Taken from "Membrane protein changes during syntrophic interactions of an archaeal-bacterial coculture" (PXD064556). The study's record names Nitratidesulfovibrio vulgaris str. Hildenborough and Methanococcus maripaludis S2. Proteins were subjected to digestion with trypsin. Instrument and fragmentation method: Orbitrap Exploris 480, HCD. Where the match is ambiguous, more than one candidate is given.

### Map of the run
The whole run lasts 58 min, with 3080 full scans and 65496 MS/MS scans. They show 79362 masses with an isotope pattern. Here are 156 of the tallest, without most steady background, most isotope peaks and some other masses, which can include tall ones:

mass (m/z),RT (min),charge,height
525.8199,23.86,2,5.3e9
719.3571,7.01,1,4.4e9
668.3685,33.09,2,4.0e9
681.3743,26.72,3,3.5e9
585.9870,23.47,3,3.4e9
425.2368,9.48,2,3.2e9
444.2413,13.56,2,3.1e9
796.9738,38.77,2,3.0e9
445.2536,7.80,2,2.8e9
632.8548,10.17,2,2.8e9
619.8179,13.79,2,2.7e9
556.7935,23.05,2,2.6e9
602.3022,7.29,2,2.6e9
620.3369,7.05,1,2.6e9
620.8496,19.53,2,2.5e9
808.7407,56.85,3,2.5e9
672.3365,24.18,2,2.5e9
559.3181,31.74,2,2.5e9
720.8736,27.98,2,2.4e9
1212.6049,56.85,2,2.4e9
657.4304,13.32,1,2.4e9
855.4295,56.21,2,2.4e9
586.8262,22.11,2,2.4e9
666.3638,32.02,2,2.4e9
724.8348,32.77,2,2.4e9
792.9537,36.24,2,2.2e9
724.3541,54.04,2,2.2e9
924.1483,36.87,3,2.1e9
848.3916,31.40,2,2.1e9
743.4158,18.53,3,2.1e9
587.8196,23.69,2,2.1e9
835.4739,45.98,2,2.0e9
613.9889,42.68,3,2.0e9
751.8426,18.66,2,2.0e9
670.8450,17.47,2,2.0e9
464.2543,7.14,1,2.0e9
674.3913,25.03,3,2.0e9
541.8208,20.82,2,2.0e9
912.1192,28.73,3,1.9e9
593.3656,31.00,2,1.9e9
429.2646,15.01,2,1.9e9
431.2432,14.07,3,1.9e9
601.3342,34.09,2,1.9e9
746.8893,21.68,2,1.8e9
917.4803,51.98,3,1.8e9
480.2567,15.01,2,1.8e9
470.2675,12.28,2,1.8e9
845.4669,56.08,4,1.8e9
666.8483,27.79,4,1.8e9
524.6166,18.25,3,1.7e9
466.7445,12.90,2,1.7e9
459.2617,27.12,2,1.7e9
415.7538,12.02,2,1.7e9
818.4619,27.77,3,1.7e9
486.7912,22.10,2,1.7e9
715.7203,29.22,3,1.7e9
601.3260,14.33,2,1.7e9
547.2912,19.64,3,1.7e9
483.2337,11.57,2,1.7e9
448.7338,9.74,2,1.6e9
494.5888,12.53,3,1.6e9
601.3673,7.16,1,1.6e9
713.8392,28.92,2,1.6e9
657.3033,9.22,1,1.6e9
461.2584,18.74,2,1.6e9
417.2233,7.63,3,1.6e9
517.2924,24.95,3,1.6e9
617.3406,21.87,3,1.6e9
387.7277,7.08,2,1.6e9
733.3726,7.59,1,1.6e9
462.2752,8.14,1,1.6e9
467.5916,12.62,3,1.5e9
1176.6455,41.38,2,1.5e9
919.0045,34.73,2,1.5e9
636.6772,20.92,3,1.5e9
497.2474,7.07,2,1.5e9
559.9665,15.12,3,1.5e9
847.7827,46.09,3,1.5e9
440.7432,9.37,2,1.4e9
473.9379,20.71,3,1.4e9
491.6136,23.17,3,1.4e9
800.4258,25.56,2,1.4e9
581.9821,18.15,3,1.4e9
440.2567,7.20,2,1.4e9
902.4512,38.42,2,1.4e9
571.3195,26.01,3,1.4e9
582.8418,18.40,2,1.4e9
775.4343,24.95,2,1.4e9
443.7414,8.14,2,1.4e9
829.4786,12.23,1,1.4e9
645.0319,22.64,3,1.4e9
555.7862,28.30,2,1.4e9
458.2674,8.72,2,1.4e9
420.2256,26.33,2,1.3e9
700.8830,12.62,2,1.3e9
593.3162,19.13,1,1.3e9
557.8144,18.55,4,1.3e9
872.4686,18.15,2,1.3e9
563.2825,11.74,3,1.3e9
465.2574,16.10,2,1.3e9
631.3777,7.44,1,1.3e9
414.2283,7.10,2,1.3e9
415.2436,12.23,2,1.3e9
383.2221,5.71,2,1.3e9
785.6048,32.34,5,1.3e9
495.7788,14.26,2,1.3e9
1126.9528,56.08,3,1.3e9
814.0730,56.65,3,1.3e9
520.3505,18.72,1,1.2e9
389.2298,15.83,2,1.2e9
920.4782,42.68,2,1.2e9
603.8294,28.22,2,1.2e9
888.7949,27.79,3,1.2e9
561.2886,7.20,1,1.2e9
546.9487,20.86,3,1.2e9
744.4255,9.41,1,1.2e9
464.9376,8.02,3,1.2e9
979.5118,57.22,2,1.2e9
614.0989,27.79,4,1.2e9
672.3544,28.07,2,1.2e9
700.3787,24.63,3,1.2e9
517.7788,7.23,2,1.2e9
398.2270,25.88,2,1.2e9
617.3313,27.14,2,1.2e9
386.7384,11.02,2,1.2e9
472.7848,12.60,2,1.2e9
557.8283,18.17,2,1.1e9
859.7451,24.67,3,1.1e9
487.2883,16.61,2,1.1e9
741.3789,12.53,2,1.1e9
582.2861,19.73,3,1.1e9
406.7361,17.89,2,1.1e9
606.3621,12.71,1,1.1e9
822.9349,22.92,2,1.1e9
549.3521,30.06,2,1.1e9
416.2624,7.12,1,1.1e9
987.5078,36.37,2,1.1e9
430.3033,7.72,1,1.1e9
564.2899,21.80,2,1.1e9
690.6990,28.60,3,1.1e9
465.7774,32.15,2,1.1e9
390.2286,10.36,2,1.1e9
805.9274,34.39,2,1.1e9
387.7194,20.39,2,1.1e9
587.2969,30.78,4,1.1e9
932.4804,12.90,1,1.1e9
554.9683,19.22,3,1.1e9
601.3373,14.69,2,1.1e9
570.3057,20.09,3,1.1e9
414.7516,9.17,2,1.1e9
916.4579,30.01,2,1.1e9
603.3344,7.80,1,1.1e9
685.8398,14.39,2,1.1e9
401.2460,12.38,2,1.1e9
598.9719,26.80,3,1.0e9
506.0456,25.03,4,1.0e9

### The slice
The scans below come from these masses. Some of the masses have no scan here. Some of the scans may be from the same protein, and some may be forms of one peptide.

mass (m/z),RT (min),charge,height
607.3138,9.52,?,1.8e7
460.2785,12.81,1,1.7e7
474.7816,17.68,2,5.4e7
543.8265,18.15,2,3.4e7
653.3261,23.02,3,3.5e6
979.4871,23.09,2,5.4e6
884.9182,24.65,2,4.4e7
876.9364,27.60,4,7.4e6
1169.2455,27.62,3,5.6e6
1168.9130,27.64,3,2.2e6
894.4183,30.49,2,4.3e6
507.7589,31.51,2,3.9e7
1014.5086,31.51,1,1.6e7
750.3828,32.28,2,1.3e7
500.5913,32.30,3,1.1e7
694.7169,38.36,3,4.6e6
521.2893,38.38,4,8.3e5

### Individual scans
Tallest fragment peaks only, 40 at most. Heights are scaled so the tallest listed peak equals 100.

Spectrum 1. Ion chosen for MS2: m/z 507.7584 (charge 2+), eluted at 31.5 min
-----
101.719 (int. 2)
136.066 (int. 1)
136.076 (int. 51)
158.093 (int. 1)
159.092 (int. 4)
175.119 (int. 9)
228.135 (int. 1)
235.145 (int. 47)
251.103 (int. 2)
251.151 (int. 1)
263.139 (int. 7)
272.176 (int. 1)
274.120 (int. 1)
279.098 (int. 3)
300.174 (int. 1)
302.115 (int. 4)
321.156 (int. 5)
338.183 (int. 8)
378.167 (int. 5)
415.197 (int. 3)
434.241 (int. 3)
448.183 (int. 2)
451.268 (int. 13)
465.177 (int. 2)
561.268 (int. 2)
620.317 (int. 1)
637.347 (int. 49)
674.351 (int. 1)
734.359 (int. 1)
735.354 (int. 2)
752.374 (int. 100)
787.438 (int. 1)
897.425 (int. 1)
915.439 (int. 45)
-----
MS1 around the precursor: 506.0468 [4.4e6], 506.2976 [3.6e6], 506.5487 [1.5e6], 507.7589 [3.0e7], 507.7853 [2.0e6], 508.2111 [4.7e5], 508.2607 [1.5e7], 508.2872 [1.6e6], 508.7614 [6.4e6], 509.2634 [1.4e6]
What each peak is:
175.119 y1
338.183 y2
451.268 y3
637.347 y4
752.374 y5
915.439 y6
263.139 b2
378.167 b3
158.093 y1-17
321.156 y2-17
434.241 y3-17
620.317 y4-17
734.359 y5-18
735.354 y5-17
897.425 y6-18
235.145 a2
251.103 internal YD-28
272.176 internal WL-28
274.120 internal DW-28
279.098 internal YD
300.174 internal WL
302.115 internal DW
415.197 internal DWL
465.177 internal YDW
136.076 imm. Y
159.092 imm. W
Proposed sequence: VYDWLYR, probability 0.99
Source protein: Hydroxyethylthiazole kinase (thiM, Q6LY53)

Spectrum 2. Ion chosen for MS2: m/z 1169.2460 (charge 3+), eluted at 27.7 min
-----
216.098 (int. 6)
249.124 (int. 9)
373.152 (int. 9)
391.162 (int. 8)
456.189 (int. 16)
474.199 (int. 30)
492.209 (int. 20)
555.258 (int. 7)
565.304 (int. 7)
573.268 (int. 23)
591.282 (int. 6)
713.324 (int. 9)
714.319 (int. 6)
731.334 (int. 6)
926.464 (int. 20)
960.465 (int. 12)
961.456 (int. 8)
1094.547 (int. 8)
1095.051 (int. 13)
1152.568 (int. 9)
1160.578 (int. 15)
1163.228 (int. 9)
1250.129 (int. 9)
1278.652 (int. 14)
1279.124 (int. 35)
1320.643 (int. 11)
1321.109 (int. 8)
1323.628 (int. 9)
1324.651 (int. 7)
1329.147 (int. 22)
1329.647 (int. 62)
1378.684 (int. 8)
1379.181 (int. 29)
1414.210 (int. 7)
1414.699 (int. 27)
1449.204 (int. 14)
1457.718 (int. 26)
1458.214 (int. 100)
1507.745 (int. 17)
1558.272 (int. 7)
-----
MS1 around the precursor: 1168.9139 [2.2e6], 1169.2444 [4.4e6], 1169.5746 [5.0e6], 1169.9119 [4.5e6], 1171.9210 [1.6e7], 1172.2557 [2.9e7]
What each peak is:
565.304 y5
960.465 y9
1160.578 y11
1323.628 y12
1095.051 y20(2+)
1152.568 y21(2+)
1279.124 y24(2+)
1329.647 y25(2+)
1379.181 y26(2+)
1414.699 y27(2+)
1458.214 y28(2+)
1507.745 y29(2+)
1558.272 y30(2+)
391.162 b3
492.209 b4
591.282 b5
1320.643 y25-18(2+)
1449.204 y28-18(2+)
373.152 b3-18
474.199 b4-18
573.268 b5-18
731.334 b7-18
249.124 a2
1163.228 prec-18(3+)
216.098 internal NT
Proposed sequence: EFNTVSAVTGPVDHVSN[+0.9840]GKEIYSISNGHSMLSK, probability 0.60
Source protein: Hydroxyethylthiazole kinase (thiM, Q6LY53), if the peptide is right

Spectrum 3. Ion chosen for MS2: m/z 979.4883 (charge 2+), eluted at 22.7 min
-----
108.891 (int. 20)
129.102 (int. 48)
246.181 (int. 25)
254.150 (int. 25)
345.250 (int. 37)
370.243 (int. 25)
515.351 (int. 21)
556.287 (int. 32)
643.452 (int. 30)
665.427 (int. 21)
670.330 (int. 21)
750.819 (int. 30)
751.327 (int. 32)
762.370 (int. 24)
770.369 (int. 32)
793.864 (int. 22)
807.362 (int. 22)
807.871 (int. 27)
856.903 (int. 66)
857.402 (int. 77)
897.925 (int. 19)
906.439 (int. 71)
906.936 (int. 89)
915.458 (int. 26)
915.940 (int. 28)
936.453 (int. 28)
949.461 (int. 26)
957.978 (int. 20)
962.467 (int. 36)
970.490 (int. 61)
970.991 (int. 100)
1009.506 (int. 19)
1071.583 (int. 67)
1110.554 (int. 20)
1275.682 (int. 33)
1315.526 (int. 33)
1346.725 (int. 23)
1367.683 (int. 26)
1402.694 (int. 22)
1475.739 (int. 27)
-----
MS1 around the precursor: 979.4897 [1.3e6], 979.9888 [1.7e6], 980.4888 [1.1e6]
What each peak is:
1009.506 y10
1110.554 y11
1367.683 y14
949.461 b9
906.439 b18(2+)
129.102 y1-18
897.925 b18-17(2+)
906.936 b18(2+) 13C
Proposed sequence: EFNTVSAVTGPVDHVSNGK, probability 0.60
Source protein: Hydroxyethylthiazole kinase (thiM, Q6LY53), if the peptide is right

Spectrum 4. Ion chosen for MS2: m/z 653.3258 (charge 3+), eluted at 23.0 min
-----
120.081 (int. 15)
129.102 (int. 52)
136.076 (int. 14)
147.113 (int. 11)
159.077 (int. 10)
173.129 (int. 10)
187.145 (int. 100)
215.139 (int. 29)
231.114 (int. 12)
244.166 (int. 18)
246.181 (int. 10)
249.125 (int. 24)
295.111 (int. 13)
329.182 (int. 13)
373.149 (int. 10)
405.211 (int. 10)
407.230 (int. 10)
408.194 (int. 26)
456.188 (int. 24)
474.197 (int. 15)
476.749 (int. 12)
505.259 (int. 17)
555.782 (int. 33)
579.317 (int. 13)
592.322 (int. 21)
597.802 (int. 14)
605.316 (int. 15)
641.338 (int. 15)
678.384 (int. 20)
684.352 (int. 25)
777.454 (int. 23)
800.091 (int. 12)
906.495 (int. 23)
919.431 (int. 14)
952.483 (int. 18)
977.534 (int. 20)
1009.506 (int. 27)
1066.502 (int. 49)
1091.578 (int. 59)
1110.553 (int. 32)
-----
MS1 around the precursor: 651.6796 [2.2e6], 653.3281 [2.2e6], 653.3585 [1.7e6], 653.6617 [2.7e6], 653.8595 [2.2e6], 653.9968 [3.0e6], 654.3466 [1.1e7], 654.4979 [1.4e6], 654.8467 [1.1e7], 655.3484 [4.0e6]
What each peak is:
147.113 y1
405.211 y4
641.338 y6
952.483 y9
476.749 y9(2+)
1009.506 y10
505.259 y10(2+)
1110.553 y11
555.782 y11(2+)
605.316 y12(2+)
684.352 y14(2+)
129.102 y1-18
373.149 b3-18
474.197 b4-18
249.125 a2
329.182 internal AVTG
120.081 imm. F
Proposed sequence: EFNTVSAVTGPVDHVSNGK, probability 0.90
Source protein: Hydroxyethylthiazole kinase (thiM, Q6LY53)

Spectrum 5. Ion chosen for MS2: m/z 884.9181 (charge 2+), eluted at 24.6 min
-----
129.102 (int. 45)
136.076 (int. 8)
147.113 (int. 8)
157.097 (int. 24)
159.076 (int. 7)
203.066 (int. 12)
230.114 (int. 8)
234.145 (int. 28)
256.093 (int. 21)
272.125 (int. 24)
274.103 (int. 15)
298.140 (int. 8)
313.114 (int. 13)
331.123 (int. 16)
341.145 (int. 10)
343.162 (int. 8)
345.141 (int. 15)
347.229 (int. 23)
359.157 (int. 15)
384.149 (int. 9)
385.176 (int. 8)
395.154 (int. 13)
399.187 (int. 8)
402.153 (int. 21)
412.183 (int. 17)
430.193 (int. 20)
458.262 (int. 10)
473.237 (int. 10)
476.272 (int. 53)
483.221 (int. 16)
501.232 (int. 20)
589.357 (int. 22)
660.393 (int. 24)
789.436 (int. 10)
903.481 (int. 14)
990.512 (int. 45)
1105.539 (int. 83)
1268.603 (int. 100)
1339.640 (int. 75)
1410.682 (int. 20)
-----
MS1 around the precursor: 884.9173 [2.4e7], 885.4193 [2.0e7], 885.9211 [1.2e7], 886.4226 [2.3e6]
What each peak is:
147.113 y1
234.145 y2
347.229 y3
476.272 y4
589.357 y5
660.393 y6
789.436 y7
903.481 y8
990.512 y9
1105.539 y10
1268.603 y11
1339.640 y12
1410.682 y13
157.097 b2
272.125 b3
359.157 b4
430.193 b5
501.232 b6
458.262 y4-18
341.145 b4-18
412.183 b5-18
483.221 b6-18
129.102 a2
473.237 a6
159.076 internal SA
203.066 internal DS
230.114 internal SAA
256.093 internal DSA-18
274.103 internal DSA
313.114 internal SNE-18
331.123 internal SNE
345.141 internal DSAA
136.076 imm. Y
Proposed sequence: GVDSAAYDSNEAIELSK, probability 0.99
Source protein: Hydroxyethylthiazole kinase (thiM, Q6LY53)

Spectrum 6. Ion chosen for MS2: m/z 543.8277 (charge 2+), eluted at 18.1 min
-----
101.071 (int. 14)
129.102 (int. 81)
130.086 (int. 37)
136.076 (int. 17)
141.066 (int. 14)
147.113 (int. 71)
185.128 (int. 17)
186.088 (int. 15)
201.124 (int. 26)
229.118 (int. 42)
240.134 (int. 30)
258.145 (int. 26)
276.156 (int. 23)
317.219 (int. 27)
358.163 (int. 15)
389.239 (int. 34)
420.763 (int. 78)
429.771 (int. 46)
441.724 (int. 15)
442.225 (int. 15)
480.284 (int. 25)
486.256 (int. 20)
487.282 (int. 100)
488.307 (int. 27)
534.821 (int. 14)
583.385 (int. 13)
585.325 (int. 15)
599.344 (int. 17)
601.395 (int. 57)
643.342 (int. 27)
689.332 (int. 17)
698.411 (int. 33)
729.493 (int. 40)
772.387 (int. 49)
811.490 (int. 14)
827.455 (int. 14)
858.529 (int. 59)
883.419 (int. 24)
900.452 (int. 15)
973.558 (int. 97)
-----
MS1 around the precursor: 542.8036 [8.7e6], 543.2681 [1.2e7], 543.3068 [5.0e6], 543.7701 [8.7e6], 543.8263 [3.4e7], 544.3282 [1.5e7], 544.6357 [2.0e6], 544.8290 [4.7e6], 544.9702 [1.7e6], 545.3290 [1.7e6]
What each peak is:
147.113 y1
276.156 y2
389.239 y3
488.307 y4
601.395 y5
729.493 y6
858.529 y7
429.771 y7(2+)
973.558 y8
487.282 y8(2+)
229.118 b2
358.163 b3
486.256 b4
599.344 b5
698.411 b6
811.490 b7
129.102 y1-18
130.086 y1-17
258.145 y2-18
583.385 y5-18
420.763 y7-18(2+)
201.124 a2
534.821 prec-18(2+)
Proposed sequence: IDEKLVLEK, probability 0.99
Source protein: Hydroxyethylthiazole kinase (thiM, Q6LY53)
Likely interfering peptide: GGAQEYYGIK (2+), giving b3 186.088, y3 317.219, y4 480.284, y5 643.342, y6 772.387, y7 900.452

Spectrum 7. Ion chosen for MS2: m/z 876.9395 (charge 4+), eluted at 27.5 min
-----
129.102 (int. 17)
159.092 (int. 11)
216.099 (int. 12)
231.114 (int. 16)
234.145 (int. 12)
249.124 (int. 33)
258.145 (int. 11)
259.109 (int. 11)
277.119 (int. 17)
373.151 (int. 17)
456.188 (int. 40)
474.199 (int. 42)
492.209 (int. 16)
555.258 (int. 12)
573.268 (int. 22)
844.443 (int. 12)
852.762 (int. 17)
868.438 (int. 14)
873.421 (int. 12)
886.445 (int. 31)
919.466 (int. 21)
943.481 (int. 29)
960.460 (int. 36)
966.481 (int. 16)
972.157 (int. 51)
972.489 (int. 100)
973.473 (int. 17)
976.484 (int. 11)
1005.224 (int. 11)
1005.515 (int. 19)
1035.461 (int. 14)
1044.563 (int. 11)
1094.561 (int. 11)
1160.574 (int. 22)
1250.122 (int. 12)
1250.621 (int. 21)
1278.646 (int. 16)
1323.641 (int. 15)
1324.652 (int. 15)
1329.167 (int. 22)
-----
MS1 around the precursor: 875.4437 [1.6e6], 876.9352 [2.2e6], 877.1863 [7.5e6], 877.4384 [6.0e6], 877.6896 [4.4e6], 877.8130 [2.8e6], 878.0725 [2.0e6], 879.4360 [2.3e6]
Against scan 4, this peptide measures about 1546.77 Da heavier. Moved by the same mass, divided by the ion's charge: that scan's y9(2+) to 1250.122 (y23(2+) here), y10(2+) to 1278.646 (y24(2+) here), y11(2+) to 1329.167 (y25(2+) here).
What each peak is:
234.145 y2
873.421 y8
960.460 y9
1160.574 y11
1323.641 y12
976.484 y18(2+)
1094.561 y20(2+)
1250.122 y23(2+)
1278.646 y24(2+)
852.762 y24(3+)
1329.167 y25(2+)
886.445 y25(3+)
919.466 y26(3+)
972.157 y28(3+)
277.119 b2
492.209 b4
129.102 y1-18
259.109 b2-18
373.151 b3-18
474.199 b4-18
573.268 b5-18
249.124 a2
216.099 internal NT
258.145 internal KE
972.489 y28(3+) 13C
1250.621 y23(2+) 13C
1324.652 y12 13C
Proposed sequence: EFNTVSAVTGPVDHVSNGKEIYSISNGHSMLSK, probability 0.90
Source protein: Hydroxyethylthiazole kinase (thiM, Q6LY53)

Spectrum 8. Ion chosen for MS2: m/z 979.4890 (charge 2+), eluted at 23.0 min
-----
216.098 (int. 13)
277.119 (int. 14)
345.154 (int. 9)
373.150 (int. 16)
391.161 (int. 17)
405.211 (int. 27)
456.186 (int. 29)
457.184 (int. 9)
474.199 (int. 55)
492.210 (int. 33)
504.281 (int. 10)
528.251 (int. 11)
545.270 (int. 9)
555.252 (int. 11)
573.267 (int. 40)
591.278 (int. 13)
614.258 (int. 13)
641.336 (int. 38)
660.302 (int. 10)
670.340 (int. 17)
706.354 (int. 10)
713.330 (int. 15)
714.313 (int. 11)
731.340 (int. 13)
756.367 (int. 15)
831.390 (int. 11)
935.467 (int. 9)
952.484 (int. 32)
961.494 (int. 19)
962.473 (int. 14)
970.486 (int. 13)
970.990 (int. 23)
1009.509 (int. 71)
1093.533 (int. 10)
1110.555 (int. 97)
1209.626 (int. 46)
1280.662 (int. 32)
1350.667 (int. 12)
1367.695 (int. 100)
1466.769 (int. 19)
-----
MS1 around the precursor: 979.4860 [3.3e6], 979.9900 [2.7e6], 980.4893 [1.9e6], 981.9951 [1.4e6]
The same neutral mass as scan 4, at another charge and at about the same time. Shared peaks include scan 4's y4, y6, y9, y10 and y11.
What each peak is:
405.211 y4
504.281 y5
641.336 y6
756.367 y7
952.484 y9
1009.509 y10
1110.555 y11
1209.626 y12
1280.662 y13
1367.695 y14
1466.769 y15
277.119 b2
391.161 b3
492.210 b4
591.278 b5
935.467 y9-17
1093.533 y11-17
1350.667 y14-17
373.150 b3-18
474.199 b4-18
573.267 b5-18
660.302 b6-18
731.340 b7-18
831.390 b8-17
970.486 prec-18(2+)
216.098 internal NT
970.990 prec-18(2+) 13C
Proposed sequence: EFNTVSAVTGPVDHVSNGK, probability 0.99
Source protein: Hydroxyethylthiazole kinase (thiM, Q6LY53)

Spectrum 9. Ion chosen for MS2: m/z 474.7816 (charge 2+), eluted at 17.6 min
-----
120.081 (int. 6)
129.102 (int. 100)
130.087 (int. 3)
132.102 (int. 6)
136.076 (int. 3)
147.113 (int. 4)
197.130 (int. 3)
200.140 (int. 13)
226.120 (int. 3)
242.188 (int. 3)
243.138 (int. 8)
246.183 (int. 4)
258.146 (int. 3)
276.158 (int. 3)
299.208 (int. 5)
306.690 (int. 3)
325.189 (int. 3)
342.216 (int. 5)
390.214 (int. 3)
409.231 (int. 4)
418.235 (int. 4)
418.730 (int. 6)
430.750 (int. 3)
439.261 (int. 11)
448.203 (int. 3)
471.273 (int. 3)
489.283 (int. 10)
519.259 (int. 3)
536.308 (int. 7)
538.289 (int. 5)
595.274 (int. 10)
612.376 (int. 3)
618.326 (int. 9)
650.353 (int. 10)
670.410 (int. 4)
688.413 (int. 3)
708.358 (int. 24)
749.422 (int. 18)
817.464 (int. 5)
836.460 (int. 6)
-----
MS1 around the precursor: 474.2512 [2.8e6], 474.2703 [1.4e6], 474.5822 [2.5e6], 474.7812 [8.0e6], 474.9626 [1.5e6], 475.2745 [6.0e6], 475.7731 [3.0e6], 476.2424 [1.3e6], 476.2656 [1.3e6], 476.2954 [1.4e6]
What each peak is:
132.102 y1
536.308 y4
650.353 y5
749.422 y6
439.261 y7(2+)
200.140 b2
299.208 b3
688.413 b6
817.464 b7
409.231 b7(2+)
243.138 y2-18
430.750 y7-17(2+)
670.410 b6-18
342.216 internal KVN
390.214 internal NKF
489.283 internal VNKF
519.259 internal NKFE
120.081 imm. F
Proposed sequence: AKVNKFEI, probability 0.99
Source protein: Hydroxyethylthiazole kinase (thiM, Q6LY53)

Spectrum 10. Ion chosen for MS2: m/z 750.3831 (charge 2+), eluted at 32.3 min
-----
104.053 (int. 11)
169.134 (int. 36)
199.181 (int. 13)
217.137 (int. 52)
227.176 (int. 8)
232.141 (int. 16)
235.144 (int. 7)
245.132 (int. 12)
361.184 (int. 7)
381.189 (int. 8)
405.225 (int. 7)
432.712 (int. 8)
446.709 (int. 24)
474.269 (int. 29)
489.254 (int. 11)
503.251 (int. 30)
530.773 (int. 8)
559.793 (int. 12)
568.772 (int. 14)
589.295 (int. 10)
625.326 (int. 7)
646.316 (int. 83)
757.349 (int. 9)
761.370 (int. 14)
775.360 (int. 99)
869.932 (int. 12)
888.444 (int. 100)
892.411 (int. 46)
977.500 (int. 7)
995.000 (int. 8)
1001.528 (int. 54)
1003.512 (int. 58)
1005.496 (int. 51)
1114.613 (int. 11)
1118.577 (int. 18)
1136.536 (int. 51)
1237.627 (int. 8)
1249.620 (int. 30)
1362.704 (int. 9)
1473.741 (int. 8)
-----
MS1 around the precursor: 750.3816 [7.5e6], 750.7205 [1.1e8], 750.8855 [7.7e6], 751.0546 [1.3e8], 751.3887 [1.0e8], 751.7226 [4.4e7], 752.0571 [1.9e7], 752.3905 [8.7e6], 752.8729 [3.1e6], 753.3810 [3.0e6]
What each peak is:
1237.627 y9
245.132 b2-18
235.144 a2
Proposed sequence: VYDWLYRIDEK, probability 0.60
Source protein: Hydroxyethylthiazole kinase (thiM, Q6LY53), if the peptide is right
Likely interfering peptide: IMPGIHQNGGMIIIEGDIEGR (3+), giving y2 232.141, y3 361.184, y4 474.269, y5 589.295, y6 646.316, y7 775.360, y8 888.444, y9 1001.528, b10 1005.496, y10 1114.613, b11 1136.536, b12 1249.620, b13 1362.704, y14 1473.741

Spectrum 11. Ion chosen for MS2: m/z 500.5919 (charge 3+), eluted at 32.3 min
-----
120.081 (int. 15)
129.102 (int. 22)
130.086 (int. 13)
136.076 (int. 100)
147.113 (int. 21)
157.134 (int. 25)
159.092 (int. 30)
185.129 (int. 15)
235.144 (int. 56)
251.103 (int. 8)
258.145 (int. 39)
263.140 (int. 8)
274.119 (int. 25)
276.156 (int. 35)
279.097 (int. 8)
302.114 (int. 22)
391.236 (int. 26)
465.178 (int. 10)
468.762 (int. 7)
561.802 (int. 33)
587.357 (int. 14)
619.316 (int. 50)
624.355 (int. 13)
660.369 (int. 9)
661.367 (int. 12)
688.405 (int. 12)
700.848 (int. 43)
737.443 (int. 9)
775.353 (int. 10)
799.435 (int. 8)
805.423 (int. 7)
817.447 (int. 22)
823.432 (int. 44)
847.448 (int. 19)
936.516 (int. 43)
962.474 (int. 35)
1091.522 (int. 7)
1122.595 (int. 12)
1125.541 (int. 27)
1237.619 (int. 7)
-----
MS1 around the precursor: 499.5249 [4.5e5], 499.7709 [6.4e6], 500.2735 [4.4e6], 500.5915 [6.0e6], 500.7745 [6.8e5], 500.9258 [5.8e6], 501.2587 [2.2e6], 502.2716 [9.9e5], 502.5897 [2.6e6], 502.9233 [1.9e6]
Relative to scan 1, this peptide measures about 485.25 Da heavier. The peaks in common include that scan's b2. Shifted by that mass: that scan's y1 to 660.369 (y5 here), y2 to 823.432 (y6 here), y3 to 936.516 (y7 here), y4 to 1122.595 (y8 here), y5 to 1237.619 (y9 here).
What each peak is:
147.113 y1
276.156 y2
660.369 y5
823.432 y6
936.516 y7
468.762 y7(2+)
1122.595 y8
561.802 y8(2+)
1237.619 y9
619.316 y9(2+)
700.848 y10(2+)
263.140 b2
129.102 y1-18
130.086 y1-17
258.145 y2-18
805.423 y6-18
235.144 a2
251.103 internal YD-28
274.119 internal DW-28
279.097 internal YD
302.114 internal DW
465.178 internal YDW
136.076 imm. Y
159.092 imm. W
Proposed sequence: VYDWLYRIDEK, probability 0.99
Source protein: Hydroxyethylthiazole kinase (thiM, Q6LY53)

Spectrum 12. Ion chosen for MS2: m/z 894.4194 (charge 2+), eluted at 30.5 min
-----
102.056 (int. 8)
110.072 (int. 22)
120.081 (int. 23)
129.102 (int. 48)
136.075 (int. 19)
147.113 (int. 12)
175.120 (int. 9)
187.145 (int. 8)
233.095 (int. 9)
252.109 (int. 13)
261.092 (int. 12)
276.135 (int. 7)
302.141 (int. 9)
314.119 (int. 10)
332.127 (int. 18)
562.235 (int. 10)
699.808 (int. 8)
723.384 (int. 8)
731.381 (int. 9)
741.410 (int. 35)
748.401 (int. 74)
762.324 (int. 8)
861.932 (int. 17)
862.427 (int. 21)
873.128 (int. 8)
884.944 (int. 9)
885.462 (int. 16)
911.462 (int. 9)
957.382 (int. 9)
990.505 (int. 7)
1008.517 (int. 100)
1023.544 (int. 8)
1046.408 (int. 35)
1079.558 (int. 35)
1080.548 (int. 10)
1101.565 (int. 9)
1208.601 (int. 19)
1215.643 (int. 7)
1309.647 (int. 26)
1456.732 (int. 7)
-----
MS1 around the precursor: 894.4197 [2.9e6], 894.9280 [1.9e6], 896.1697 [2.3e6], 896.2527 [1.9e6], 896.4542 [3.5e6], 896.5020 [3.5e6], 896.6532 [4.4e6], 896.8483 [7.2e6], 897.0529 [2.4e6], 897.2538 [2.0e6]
What each peak is:
147.113 y1
748.401 y7
911.462 y8
1008.517 y9
1079.558 y10
1208.601 y11
1309.647 y12
261.092 b2
332.127 b3
129.102 y1-18
731.381 y7-17
990.505 y9-18
314.119 b3-18
562.235 b5-18
102.056 a1
233.095 a2
276.135 internal FQ
120.081 imm. F
136.075 imm. Y
Proposed sequence: EMAFTEAPYPGTFQAK, probability 0.99
Source protein: Hydroxyethylthiazole kinase (thiM, Q6LY53)

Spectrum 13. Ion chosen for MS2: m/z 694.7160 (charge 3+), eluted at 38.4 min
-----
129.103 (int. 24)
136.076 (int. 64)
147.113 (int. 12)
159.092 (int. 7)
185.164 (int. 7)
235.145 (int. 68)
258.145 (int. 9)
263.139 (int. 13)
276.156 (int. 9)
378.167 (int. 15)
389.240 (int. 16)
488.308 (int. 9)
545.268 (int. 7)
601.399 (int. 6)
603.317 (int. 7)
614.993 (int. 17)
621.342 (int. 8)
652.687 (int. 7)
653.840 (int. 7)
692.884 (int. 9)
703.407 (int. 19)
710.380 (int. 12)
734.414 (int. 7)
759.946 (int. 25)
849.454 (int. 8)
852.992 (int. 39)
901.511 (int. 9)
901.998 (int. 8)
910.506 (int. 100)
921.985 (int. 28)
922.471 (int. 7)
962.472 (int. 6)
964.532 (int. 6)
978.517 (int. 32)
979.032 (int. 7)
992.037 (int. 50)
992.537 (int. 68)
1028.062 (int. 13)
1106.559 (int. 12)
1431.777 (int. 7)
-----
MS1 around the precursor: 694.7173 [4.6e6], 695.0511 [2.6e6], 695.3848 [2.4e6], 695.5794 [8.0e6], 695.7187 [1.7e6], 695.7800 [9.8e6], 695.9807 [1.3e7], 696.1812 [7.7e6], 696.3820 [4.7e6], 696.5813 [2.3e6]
Compared with scan 11, this peptide measures about 582.37 Da heavier. Recurring here: that scan's b2, y1 and y2. Shifted by that mass, divided by the ion's charge: scan 11's y7(2+) to 759.946 (y12(2+) here), y8(2+) to 852.992 (y13(2+) here), y9(2+) to 910.506 (y14(2+) here), y10(2+) to 992.037 (y15(2+) here).
What each peak is:
147.113 y1
276.156 y2
389.240 y3
488.308 y4
601.399 y5
703.407 y11(2+)
759.946 y12(2+)
852.992 y13(2+)
910.506 y14(2+)
992.037 y15(2+)
263.139 b2
378.167 b3
129.103 y1-18
258.145 y2-18
901.998 y14-17(2+)
235.145 a2
136.076 imm. Y
159.092 imm. W
992.537 y15(2+) 13C
Proposed sequence: VYDWLYRIDEKLVLEK, probability 0.99
Source protein: Hydroxyethylthiazole kinase (thiM, Q6LY53)

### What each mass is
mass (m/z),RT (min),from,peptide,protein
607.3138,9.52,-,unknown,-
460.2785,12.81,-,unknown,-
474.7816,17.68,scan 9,AKVNKFEI,thiM
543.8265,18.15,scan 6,IDEKLVLEK,thiM
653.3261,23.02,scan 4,EFNTVSAVTGPVDHVSNGK,thiM
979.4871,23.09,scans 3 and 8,EFNTVSAVTGPVDHVSNGK,thiM
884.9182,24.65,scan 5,GVDSAAYDSNEAIELSK,thiM
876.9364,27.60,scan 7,EFNTVSAVTGPVDHVSNGKEIYSISNGHSMLSK,thiM
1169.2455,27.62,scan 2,EFNTVSAVTGPVDHVSN[+0.9840]GKEIYSISNGHSMLSK (uncertain),"thiM, if the peptide is right"
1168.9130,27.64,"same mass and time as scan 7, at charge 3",EFNTVSAVTGPVDHVSNGKEIYSISNGHSMLSK,thiM
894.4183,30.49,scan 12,EMAFTEAPYPGTFQAK,thiM
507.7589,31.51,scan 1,VYDWLYR,thiM
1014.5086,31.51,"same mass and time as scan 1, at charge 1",VYDWLYR,thiM
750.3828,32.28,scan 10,VYDWLYRIDEK (uncertain),"thiM, if the peptide is right"
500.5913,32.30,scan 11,VYDWLYRIDEK,thiM
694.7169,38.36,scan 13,VYDWLYRIDEKLVLEK,thiM
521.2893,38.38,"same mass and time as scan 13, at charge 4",VYDWLYRIDEKLVLEK,thiM

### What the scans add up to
- Scans 1, 4, 5, 6, 7, 8, 9, 11, 12 and 13: 9 peptides of Hydroxyethylthiazole kinase (thiM, Q6LY53). These scans cover residues 137-153, 158-190 and 227-266 of its 266 residues. Scans 2, 3 and 10 may belong here too.